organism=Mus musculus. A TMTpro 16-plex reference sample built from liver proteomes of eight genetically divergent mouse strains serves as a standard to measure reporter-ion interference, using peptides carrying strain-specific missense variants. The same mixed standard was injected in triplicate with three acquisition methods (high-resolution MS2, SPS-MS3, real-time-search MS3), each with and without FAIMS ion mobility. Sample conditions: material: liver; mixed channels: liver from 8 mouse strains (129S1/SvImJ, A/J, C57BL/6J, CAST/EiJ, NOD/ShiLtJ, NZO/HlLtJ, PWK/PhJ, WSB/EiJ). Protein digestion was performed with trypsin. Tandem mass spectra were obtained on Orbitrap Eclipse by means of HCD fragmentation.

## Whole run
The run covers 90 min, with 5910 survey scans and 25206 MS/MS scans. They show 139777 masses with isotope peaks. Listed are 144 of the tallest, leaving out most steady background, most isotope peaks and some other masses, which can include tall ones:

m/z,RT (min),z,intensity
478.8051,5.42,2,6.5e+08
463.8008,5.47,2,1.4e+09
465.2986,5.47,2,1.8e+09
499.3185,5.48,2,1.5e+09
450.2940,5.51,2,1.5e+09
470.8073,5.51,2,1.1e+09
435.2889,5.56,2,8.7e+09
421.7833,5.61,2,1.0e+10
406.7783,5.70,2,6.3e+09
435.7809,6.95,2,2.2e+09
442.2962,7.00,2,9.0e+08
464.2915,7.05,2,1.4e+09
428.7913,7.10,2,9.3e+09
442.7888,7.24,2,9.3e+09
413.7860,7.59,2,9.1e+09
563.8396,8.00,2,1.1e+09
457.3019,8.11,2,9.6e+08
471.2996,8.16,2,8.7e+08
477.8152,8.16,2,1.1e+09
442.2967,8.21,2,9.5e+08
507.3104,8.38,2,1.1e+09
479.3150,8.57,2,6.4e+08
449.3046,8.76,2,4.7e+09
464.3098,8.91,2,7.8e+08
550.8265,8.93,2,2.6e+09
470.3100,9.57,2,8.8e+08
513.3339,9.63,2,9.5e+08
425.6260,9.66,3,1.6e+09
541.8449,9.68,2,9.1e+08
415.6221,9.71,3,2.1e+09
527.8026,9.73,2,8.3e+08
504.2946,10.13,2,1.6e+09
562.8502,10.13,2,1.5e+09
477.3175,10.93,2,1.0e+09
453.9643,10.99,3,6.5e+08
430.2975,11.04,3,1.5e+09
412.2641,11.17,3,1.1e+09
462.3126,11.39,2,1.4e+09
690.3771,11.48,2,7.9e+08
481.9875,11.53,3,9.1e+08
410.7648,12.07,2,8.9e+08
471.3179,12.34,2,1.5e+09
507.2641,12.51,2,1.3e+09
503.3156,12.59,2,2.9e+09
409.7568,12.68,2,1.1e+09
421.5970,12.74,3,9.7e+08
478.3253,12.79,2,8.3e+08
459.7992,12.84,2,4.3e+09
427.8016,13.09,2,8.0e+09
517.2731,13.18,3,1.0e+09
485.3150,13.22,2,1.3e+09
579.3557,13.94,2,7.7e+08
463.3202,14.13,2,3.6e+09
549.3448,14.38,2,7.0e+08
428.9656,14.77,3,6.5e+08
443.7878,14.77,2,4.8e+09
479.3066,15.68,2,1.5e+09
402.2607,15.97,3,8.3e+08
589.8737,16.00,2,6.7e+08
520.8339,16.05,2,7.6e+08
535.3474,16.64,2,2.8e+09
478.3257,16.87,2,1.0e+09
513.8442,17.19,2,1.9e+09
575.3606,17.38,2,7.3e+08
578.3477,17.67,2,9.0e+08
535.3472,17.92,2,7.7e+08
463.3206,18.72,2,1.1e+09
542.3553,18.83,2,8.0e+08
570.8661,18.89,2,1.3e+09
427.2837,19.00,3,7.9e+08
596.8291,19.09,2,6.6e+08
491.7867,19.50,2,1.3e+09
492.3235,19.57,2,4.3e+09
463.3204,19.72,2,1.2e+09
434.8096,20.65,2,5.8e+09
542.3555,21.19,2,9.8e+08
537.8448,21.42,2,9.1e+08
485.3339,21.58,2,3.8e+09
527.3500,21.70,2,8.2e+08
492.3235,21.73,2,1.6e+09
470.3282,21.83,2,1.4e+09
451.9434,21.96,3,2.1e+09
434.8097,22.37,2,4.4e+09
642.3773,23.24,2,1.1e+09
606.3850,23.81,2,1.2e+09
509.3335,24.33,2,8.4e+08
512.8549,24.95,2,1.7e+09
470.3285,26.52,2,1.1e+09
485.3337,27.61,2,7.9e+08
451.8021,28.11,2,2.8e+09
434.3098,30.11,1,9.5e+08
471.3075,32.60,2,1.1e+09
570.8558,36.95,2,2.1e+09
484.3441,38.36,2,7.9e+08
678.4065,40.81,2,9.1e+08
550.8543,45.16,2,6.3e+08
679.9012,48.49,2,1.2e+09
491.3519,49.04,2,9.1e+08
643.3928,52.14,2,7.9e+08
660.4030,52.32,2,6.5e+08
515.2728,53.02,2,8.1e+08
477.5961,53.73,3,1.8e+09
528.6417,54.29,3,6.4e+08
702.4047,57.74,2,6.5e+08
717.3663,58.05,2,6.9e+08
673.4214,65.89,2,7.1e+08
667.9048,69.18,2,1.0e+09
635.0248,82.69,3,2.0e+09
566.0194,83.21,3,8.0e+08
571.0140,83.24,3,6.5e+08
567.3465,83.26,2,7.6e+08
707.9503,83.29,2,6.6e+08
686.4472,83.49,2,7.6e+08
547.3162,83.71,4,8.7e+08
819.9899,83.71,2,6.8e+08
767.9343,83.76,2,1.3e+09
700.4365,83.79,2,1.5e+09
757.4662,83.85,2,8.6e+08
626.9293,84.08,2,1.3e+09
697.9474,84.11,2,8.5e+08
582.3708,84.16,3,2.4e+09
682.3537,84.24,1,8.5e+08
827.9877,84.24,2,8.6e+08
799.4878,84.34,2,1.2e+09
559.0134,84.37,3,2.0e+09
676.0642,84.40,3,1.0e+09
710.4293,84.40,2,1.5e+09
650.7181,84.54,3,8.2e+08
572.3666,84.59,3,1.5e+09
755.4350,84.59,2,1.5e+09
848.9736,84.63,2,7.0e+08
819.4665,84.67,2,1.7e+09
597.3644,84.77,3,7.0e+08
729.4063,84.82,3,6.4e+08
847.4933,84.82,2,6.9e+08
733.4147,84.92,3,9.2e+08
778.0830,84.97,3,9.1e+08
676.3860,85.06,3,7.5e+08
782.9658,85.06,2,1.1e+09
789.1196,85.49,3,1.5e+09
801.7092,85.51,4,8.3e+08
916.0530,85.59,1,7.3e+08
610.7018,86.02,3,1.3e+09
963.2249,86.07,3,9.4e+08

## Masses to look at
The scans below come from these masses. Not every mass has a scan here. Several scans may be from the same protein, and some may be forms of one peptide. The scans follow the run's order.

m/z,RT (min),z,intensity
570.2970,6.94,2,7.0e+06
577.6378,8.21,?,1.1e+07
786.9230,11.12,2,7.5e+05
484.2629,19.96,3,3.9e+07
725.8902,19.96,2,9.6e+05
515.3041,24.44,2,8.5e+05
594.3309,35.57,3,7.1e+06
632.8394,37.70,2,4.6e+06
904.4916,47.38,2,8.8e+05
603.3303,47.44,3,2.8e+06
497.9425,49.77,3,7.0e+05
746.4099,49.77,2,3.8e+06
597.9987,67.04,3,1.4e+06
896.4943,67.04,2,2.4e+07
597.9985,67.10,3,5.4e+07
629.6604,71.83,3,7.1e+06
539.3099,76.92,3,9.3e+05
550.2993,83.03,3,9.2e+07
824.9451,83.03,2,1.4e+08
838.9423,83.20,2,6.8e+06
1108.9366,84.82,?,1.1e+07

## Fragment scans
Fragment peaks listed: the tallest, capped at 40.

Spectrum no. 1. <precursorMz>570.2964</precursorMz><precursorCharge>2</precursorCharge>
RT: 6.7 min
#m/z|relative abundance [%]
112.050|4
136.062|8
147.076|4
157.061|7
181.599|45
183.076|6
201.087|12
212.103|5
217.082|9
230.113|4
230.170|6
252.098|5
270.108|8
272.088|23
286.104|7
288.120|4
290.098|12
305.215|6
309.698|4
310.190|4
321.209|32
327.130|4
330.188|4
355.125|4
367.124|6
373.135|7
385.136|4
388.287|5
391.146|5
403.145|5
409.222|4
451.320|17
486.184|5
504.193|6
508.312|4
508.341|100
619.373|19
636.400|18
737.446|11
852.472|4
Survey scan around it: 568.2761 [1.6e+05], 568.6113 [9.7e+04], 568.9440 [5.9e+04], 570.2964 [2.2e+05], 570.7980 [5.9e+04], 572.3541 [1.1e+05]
Annotation: 451.320 = y(1) +K[TMTpro] | 508.341 = y(2) +G | 636.400 = y(3) +Q | 737.446 = y(4) +T | 852.472 = y(5) +D | 201.087 = b(2) +[Acetyl]-AS | 288.120 = b(3) +S | 403.145 = b(4) +D | 504.193 = b(5) +T | 619.373 = y(3)-NH3 | 183.076 = b(2)-H2O | 270.108 = b(3)-H2O | 385.136 = b(4)-H2O | 486.184 = b(5)-H2O | 212.103 = internal TQ-H2O | 217.082 = internal DT | 230.113 = internal TQ | 272.088 = internal SSD-H2O | 290.098 = internal SSD | 391.146 = internal SSDT | 305.215 = cleaved tag
Top hit: [Acetyl]-ASSDTQGK[TMTpro] (prob. 0.99)
Source protein: Kynurenine 3-monooxygenase (Kmo, Q91WN4)

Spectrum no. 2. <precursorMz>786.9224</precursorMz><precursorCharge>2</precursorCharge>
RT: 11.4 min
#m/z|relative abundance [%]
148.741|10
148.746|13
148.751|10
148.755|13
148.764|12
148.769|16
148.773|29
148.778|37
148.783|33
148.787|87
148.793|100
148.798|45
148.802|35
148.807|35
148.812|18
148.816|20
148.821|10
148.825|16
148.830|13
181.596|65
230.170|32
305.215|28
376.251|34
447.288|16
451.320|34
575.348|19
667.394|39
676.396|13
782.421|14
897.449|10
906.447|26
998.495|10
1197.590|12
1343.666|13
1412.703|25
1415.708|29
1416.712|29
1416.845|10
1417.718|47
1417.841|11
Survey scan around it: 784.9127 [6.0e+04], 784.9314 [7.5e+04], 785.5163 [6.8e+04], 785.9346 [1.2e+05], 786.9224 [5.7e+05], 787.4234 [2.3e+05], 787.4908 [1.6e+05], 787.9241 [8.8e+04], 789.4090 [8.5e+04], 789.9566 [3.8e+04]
Annotation: 451.320 = y(1) +K[TMTpro] | 667.394 = y(3) +SE | 782.421 = y(4) +D | 897.449 = y(5) +S[Formyl] | 998.495 = y(6) +T | 1197.590 = y(8) +AQ | 376.251 = b(1) +[TMTpro]-A | 447.288 = b(2) +A | 575.348 = b(3) +Q | 676.396 = b(4) +T | 906.447 = b(6) +S[Formyl]D | 305.215 = cleaved tag
Top hit: [TMTpro]-AAQTS[Formyl]DSEK[TMTpro] (prob. 0.90)
Source protein: Transaldolase (Taldo1, Q93092)

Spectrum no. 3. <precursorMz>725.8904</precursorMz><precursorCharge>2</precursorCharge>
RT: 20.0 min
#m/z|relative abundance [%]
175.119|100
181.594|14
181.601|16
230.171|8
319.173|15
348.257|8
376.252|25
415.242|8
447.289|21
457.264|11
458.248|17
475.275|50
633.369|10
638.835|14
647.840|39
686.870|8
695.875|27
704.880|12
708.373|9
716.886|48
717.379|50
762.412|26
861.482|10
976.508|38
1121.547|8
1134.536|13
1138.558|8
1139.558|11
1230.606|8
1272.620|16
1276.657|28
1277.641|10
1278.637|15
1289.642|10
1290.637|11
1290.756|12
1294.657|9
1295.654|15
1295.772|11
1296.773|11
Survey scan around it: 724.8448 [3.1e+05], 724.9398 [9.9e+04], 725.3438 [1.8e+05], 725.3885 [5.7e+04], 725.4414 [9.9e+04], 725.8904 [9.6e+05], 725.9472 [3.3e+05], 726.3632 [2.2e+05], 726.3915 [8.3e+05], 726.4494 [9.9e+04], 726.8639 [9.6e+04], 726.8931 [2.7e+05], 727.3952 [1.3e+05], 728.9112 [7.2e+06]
Annotation: 175.119 = y(1) +R | 475.275 = y(4) +SGR | 376.252 = b(1) +[TMTpro]-A | 447.289 = b(2) +A | 633.369 = b(3) +W | 762.412 = b(4) +E | 861.482 = b(5) +V | 976.508 = b(6) +D | 1276.657 = b(9) +SGR | 638.835 = b(9)(2+) | 457.264 = y(4)-H2O | 458.248 = y(4)-NH3 | 348.257 = a(1) | 716.886 = precursor-H2O(2+) | 717.379 = precursor-NH3(2+) | 1277.641 = b(9) isotope | 1278.637 = b(9) 2nd isotope
Top hit: [TMTpro]-AAWEVDSGRR (prob. 0.99)
Source protein: Medium-chain specific acyl-CoA dehydrogenase, mitochondrial (Acadm, P45952)

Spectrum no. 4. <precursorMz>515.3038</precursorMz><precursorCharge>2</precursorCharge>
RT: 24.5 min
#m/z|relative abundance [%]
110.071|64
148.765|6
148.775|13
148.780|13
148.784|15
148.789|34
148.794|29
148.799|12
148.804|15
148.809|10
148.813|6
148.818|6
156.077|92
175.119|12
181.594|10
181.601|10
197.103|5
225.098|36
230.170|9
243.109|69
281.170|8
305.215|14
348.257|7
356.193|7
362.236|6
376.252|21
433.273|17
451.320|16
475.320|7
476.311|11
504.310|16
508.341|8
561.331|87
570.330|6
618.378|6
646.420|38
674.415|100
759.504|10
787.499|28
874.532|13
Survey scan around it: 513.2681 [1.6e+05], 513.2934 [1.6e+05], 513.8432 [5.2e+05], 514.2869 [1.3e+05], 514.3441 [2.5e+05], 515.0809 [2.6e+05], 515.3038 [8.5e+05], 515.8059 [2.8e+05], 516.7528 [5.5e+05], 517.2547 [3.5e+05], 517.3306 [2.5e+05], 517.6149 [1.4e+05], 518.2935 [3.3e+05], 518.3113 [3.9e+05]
Annotation: 156.077 = y(1) +H | 243.109 = y(2) +S | 356.193 = y(3) +I | 376.252 = b(1) +[TMTpro]-A | 504.310 = b(2) +Q | 561.331 = b(3) +G | 674.415 = b(4) +L | 787.499 = b(5) +I | 874.532 = b(6) +S | 225.098 = y(2)-H2O | 348.257 = a(1) | 476.311 = a(2) | 646.420 = a(4) | 759.504 = a(5) | 110.071 = Imm-H | 305.215 = cleaved tag
Top hit: [TMTpro]-AQGLISH (prob. 0.99)
Source protein: Glycine N-acyltransferase-like protein (Gm4952, Q5FW57)

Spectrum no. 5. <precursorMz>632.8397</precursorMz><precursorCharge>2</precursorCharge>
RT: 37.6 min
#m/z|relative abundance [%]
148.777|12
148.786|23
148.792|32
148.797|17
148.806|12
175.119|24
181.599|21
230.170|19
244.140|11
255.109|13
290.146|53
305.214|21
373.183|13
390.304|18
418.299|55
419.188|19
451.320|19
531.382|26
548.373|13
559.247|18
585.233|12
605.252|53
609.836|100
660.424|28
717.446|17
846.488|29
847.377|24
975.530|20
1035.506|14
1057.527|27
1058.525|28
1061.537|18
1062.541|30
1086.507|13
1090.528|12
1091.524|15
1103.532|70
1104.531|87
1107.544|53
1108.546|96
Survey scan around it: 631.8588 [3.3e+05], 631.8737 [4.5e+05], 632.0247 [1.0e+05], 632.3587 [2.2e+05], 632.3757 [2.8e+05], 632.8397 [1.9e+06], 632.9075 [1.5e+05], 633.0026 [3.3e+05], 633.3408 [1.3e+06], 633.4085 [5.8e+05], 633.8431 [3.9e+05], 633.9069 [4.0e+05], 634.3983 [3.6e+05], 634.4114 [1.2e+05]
Annotation: 175.119 = y(1) +R | 290.146 = y(2) +S[Formyl] | 419.188 = y(3) +E | 605.252 = y(5) +GE | 847.377 = y(7) +LE | 418.299 = b(1) +[TMTpro]-L | 531.382 = b(2) +L | 660.424 = b(3) +E | 717.446 = b(4) +G | 846.488 = b(5) +E | 975.530 = b(6) +E | 390.304 = a(1) | 305.214 = cleaved tag
Top hit: [TMTpro]-LLEGEES[Formyl]R (prob. 0.90)
Source protein: Keratin, type II cytoskeletal 8 (Krt8, P11679) (or a close relative)

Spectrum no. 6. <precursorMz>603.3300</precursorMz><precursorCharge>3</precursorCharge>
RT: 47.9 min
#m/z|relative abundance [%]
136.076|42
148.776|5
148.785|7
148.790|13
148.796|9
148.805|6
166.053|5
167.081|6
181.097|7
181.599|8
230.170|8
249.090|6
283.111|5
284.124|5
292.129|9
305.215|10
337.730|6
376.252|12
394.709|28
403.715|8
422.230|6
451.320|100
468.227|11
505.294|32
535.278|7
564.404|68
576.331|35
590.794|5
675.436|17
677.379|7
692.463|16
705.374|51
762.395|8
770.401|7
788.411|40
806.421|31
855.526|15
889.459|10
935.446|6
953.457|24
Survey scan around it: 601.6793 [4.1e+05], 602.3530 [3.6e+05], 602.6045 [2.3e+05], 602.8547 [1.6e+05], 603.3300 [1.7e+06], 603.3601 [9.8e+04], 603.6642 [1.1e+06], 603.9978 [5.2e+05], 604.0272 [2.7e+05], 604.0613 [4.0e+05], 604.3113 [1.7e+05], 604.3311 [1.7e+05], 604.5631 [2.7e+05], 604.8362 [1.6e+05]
Annotation: 451.320 = y(1) +K[TMTpro] | 564.404 = y(2) +I | 692.463 = y(3) +Q | 855.526 = y(4) +Y | 376.252 = b(1) +[TMTpro]-A | 505.294 = b(2) +E | 576.331 = b(3) +A | 705.374 = b(4) +E | 806.421 = b(5) +T | 953.457 = b(6) +M[Oxidation] | 675.436 = y(3)-NH3 | 788.411 = b(5)-H2O | 889.459 = b(6)-CH4SO | 935.446 = b(6)-H2O | 677.379 = a(4) | 249.090 = internal TM[Oxidation] | 292.129 = internal YQ | 136.076 = Imm-Y | 305.215 = cleaved tag
Top hit: [TMTpro]-AEAETM[Oxidation]YQIK[TMTpro] (prob. 0.99)
Source protein: Keratin, type II cytoskeletal 8 (Krt8, P11679) (or a close relative)

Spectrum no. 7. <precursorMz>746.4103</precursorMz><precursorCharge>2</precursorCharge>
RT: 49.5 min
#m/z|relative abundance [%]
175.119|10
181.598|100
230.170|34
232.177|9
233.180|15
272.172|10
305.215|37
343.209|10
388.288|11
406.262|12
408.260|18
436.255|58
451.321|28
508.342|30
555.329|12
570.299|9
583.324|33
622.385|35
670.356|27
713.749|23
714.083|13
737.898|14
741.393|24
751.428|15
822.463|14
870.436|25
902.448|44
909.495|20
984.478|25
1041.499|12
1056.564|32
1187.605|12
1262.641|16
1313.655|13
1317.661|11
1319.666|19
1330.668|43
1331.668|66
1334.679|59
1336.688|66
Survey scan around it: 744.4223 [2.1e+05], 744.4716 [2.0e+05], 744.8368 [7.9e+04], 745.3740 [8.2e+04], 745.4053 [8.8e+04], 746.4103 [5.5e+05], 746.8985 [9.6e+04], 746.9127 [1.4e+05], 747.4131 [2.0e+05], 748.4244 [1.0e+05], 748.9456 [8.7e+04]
Annotation: 451.321 = y(1) +K[TMTpro] | 508.342 = y(2) +G | 622.385 = y(3) +N | 751.428 = y(4) +E | 822.463 = y(5) +A | 909.495 = y(6) +S | 1056.564 = y(7) +F | 436.255 = b(1) +[TMTpro]-M | 583.324 = b(2) +F | 670.356 = b(3) +S | 741.393 = b(4) +A | 870.436 = b(5) +E | 984.478 = b(6) +N | 1041.499 = b(7) +G | 408.260 = a(1) | 555.329 = a(2) | 737.898 = precursor-NH3(2+) | 305.215 = cleaved tag
Top hit: [TMTpro]-MFSAENGK[TMTpro] (prob. 0.99)
Source protein: Transaldolase (Taldo1, Q93092)

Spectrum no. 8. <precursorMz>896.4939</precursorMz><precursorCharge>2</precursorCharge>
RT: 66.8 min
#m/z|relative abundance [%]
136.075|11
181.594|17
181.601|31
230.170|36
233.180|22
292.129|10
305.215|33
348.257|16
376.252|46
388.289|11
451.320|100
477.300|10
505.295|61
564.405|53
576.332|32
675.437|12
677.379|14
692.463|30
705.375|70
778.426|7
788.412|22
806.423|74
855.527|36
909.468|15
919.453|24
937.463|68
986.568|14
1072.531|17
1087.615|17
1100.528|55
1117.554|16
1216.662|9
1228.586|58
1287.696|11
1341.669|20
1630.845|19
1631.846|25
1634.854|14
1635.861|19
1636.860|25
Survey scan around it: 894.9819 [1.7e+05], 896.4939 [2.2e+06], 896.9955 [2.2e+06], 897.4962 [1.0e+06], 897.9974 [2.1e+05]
Compared with scan 6, the neutral mass is about 15.99 Da lighter. Recurring here: scan 6's b(2), b(3), b(4), b(5), y(1), y(2), y(3) and y(4). Moved by the same mass: that scan's b(6) to 937.463.
Annotation: 451.320 = y(1) +K[TMTpro] | 564.405 = y(2) +I | 692.463 = y(3) +Q | 855.527 = y(4) +Y | 986.568 = y(5) +M | 1087.615 = y(6) +T | 1216.662 = y(7) +E | 1287.696 = y(8) +A | 376.252 = b(1) +[TMTpro]-A | 505.295 = b(2) +E | 576.332 = b(3) +A | 705.375 = b(4) +E | 806.423 = b(5) +T | 937.463 = b(6) +M | 1100.528 = b(7) +Y | 1228.586 = b(8) +Q | 1341.669 = b(9) +I | 675.437 = y(3)-NH3 | 788.412 = b(5)-H2O | 919.453 = b(6)-H2O | 348.257 = a(1) | 477.300 = a(2) | 677.379 = a(4) | 778.426 = a(5) | 909.468 = a(6) | 1072.531 = a(7) | 292.129 = internal YQ | 136.075 = Imm-Y | 305.215 = cleaved tag
Top hit: [TMTpro]-AEAETMYQIK[TMTpro] (prob. 0.99)
Source protein: Keratin, type II cytoskeletal 8 (Krt8, P11679) (or a close relative)

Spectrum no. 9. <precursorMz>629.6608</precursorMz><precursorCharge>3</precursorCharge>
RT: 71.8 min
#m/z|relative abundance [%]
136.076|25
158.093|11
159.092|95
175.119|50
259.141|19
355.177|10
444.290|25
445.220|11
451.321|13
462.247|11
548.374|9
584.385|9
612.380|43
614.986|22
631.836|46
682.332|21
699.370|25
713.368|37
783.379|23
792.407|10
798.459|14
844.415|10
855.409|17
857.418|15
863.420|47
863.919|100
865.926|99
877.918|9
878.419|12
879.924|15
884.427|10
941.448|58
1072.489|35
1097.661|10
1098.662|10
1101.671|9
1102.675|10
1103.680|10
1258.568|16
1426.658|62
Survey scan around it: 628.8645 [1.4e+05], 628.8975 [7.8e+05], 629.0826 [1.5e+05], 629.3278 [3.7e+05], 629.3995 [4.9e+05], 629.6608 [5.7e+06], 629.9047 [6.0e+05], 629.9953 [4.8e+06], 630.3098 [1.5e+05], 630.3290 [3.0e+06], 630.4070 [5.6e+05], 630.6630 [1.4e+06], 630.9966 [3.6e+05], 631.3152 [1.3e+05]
Annotation: 175.119 = y(1) +R | 462.247 = y(3) +WT | 682.332 = y(5) +GY | 783.379 = y(6) +T | 884.427 = y(7) +T | 941.448 = y(8) +G | 1072.489 = y(9) +M | 1258.568 = y(10) +W | 1426.658 = y(12) +PA | 631.836 = b(9)(2+) | 713.368 = b(10)(2+) +Y | 158.093 = y(1)-NH3 | 259.141 = y(2)-NH3 | 445.220 = y(3)-NH3 | 612.380 = b(3)-NH3 | 798.459 = b(4)-NH3 | 355.177 = internal PAW | 136.076 = Imm-Y | 159.092 = Imm-W
Top hit: [TMTpro]-RPAWMGTTGYWTR (prob. 0.99)
Source protein: Kynurenine 3-monooxygenase (Kmo, Q91WN4)

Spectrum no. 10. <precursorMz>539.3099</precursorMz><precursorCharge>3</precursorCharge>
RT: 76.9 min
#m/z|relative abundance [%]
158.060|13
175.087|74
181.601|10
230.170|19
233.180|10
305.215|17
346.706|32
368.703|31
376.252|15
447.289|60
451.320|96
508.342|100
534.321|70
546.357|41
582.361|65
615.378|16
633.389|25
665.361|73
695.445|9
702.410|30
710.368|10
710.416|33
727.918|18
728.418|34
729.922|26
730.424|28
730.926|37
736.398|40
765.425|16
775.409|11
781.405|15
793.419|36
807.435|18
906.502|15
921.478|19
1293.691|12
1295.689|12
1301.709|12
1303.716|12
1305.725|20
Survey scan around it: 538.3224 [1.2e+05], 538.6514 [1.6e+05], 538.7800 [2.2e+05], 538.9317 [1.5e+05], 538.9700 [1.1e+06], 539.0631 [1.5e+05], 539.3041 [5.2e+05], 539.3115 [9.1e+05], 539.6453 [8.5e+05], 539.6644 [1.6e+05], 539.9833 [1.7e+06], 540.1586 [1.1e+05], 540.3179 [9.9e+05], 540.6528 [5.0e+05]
Annotation: 451.320 = y(1) +K[TMTpro] | 582.361 = y(2) +M | 695.445 = y(3) +L | 534.321 = b(3) +[TMTpro]-SAA | 665.361 = b(4) +M | 736.398 = b(5) +A | 807.435 = b(6) +A | 921.478 = b(7) +N | 305.215 = cleaved tag
Top hit: [TMTpro]-SAAMAANLMK[TMTpro] (prob. 0.99)
Source protein: 15-hydroxyprostaglandin dehydrogenase [NAD(+)] (Hpgd, Q8VCC1)

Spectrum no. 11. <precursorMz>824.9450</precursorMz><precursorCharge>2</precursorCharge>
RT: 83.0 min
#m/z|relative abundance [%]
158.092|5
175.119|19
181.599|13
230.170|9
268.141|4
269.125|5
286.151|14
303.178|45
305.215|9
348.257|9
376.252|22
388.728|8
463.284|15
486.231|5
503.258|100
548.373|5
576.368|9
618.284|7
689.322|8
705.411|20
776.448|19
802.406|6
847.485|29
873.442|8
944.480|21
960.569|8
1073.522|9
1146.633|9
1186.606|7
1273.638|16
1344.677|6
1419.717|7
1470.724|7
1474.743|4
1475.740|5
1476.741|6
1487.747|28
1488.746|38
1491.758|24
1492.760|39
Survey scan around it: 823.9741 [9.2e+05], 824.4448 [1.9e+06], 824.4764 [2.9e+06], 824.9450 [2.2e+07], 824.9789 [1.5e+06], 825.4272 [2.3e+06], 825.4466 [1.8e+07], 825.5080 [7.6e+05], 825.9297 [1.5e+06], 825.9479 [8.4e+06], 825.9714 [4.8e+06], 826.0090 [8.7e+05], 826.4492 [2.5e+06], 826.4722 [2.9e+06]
Annotation: 175.119 = y(1) +R | 303.178 = y(2) +Q | 503.258 = y(4) +AE | 618.284 = y(5) +D | 689.322 = y(6) +A | 802.406 = y(7) +I | 873.442 = y(8) +A | 944.480 = y(9) +A | 1073.522 = y(10) +E | 1186.606 = y(11) +L | 1273.638 = y(12) +S | 376.252 = b(1) +[TMTpro]-A | 463.284 = b(2) +S | 576.368 = b(3) +L | 705.411 = b(4) +E | 776.448 = b(5) +A | 847.485 = b(6) +A | 960.569 = b(7) +I | 1146.633 = b(9) +AD | 158.092 = y(1)-NH3 | 286.151 = y(2)-NH3 | 486.231 = y(4)-NH3 | 348.257 = a(1) | 548.373 = a(3) | 305.215 = cleaved tag
Top hit: [TMTpro]-ASLEAAIADAEQR (prob. 0.99)
Source protein: Keratin, type II cytoskeletal 8 (Krt8, P11679) (or a close relative)

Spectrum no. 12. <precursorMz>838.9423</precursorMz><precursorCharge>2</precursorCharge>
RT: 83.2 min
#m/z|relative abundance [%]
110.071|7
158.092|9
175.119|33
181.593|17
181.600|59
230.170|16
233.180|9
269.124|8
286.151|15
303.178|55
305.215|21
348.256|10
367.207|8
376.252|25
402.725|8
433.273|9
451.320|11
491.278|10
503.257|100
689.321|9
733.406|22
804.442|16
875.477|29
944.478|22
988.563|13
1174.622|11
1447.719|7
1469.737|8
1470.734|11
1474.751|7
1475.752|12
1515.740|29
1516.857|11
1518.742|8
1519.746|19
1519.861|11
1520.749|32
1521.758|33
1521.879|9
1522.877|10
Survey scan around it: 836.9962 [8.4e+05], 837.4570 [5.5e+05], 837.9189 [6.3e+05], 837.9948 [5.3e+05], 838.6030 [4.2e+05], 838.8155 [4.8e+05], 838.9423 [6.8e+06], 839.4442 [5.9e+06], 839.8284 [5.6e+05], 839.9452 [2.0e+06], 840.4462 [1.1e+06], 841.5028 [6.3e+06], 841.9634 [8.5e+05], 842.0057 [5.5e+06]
Compared with scan 11, the neutral mass is about 27.99 Da heavier. The peaks in common include that scan's b(1), y(1), y(2), y(4), y(6) and y(9). Moved by the same mass: that scan's b(2) to 491.278, b(4) to 733.406, b(5) to 804.442, b(6) to 875.477, b(7) to 988.563.
Annotation: 175.119 = y(1) +R | 303.178 = y(2) +Q | 503.257 = y(4) +AE | 689.321 = y(6) +AD | 944.478 = y(9) +AAI | 376.252 = b(1) +[TMTpro]-A | 491.278 = b(2) +S[Formyl] | 733.406 = b(4) +LE | 804.442 = b(5) +A | 875.477 = b(6) +A | 988.563 = b(7) +I | 1174.622 = b(9) +AD | 158.092 = y(1)-NH3 | 286.151 = y(2)-NH3 | 348.256 = a(1) | 305.215 = cleaved tag
Top hit: [TMTpro]-AS[Formyl]LEAAIADAEQR (prob. 0.90)
Source protein: Keratin, type II cytoskeletal 8 (Krt8, P11679) (or a close relative)

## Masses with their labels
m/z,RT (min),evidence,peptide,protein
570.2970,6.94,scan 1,[Acetyl]-ASSDTQGK[TMTpro],Kmo
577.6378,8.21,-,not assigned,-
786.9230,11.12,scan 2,[TMTpro]-AAQTS[Formyl]DSEK[TMTpro],Taldo1
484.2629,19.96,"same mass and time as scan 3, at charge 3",[TMTpro]-AAWEVDSGRR,Acadm
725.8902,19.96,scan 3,[TMTpro]-AAWEVDSGRR,Acadm
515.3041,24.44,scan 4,[TMTpro]-AQGLISH,Gm4952
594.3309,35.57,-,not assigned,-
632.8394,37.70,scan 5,[TMTpro]-LLEGEES[Formyl]R,Krt8 (or a close relative)
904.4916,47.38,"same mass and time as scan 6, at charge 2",[TMTpro]-AEAETM[Oxidation]YQIK[TMTpro],Krt8 (or a close relative)
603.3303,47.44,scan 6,[TMTpro]-AEAETM[Oxidation]YQIK[TMTpro],Krt8 (or a close relative)
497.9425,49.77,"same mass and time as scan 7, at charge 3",[TMTpro]-MFSAENGK[TMTpro],Taldo1
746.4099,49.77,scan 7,[TMTpro]-MFSAENGK[TMTpro],Taldo1
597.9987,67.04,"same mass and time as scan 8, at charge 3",[TMTpro]-AEAETMYQIK[TMTpro],Krt8 (or a close relative)
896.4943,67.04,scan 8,[TMTpro]-AEAETMYQIK[TMTpro],Krt8 (or a close relative)
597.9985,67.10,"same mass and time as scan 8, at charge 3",[TMTpro]-AEAETMYQIK[TMTpro],Krt8 (or a close relative)
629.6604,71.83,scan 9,[TMTpro]-RPAWMGTTGYWTR,Kmo
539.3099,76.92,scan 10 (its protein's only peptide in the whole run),[TMTpro]-SAAMAANLMK[TMTpro],Hpgd (rests on one peptide)
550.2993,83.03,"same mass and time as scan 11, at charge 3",[TMTpro]-ASLEAAIADAEQR,Krt8 (or a close relative)
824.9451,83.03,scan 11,[TMTpro]-ASLEAAIADAEQR,Krt8 (or a close relative)
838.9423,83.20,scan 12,[TMTpro]-AS[Formyl]LEAAIADAEQR,Krt8 (or a close relative)
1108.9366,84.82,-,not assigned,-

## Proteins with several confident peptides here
- Scans 1 and 9: 2 peptides of Kynurenine 3-monooxygenase (Kmo, Q91WN4). These scans cover residues 2-9 and 455-467 of its 479 residues.
- Scans 2 and 7: 2 peptides of Transaldolase (Taldo1, Q93092). These scans cover residues 278-286 and 330-337 of its 337 residues.
- Scans 5, 6, 8, 11 and 12: 3 peptides of Keratin, type II cytoskeletal 8 (Krt8, P11679). These scans cover residues 282-291, 335-347 and 400-407 of its 490 residues. 1 of the peptides could also come from a close relative.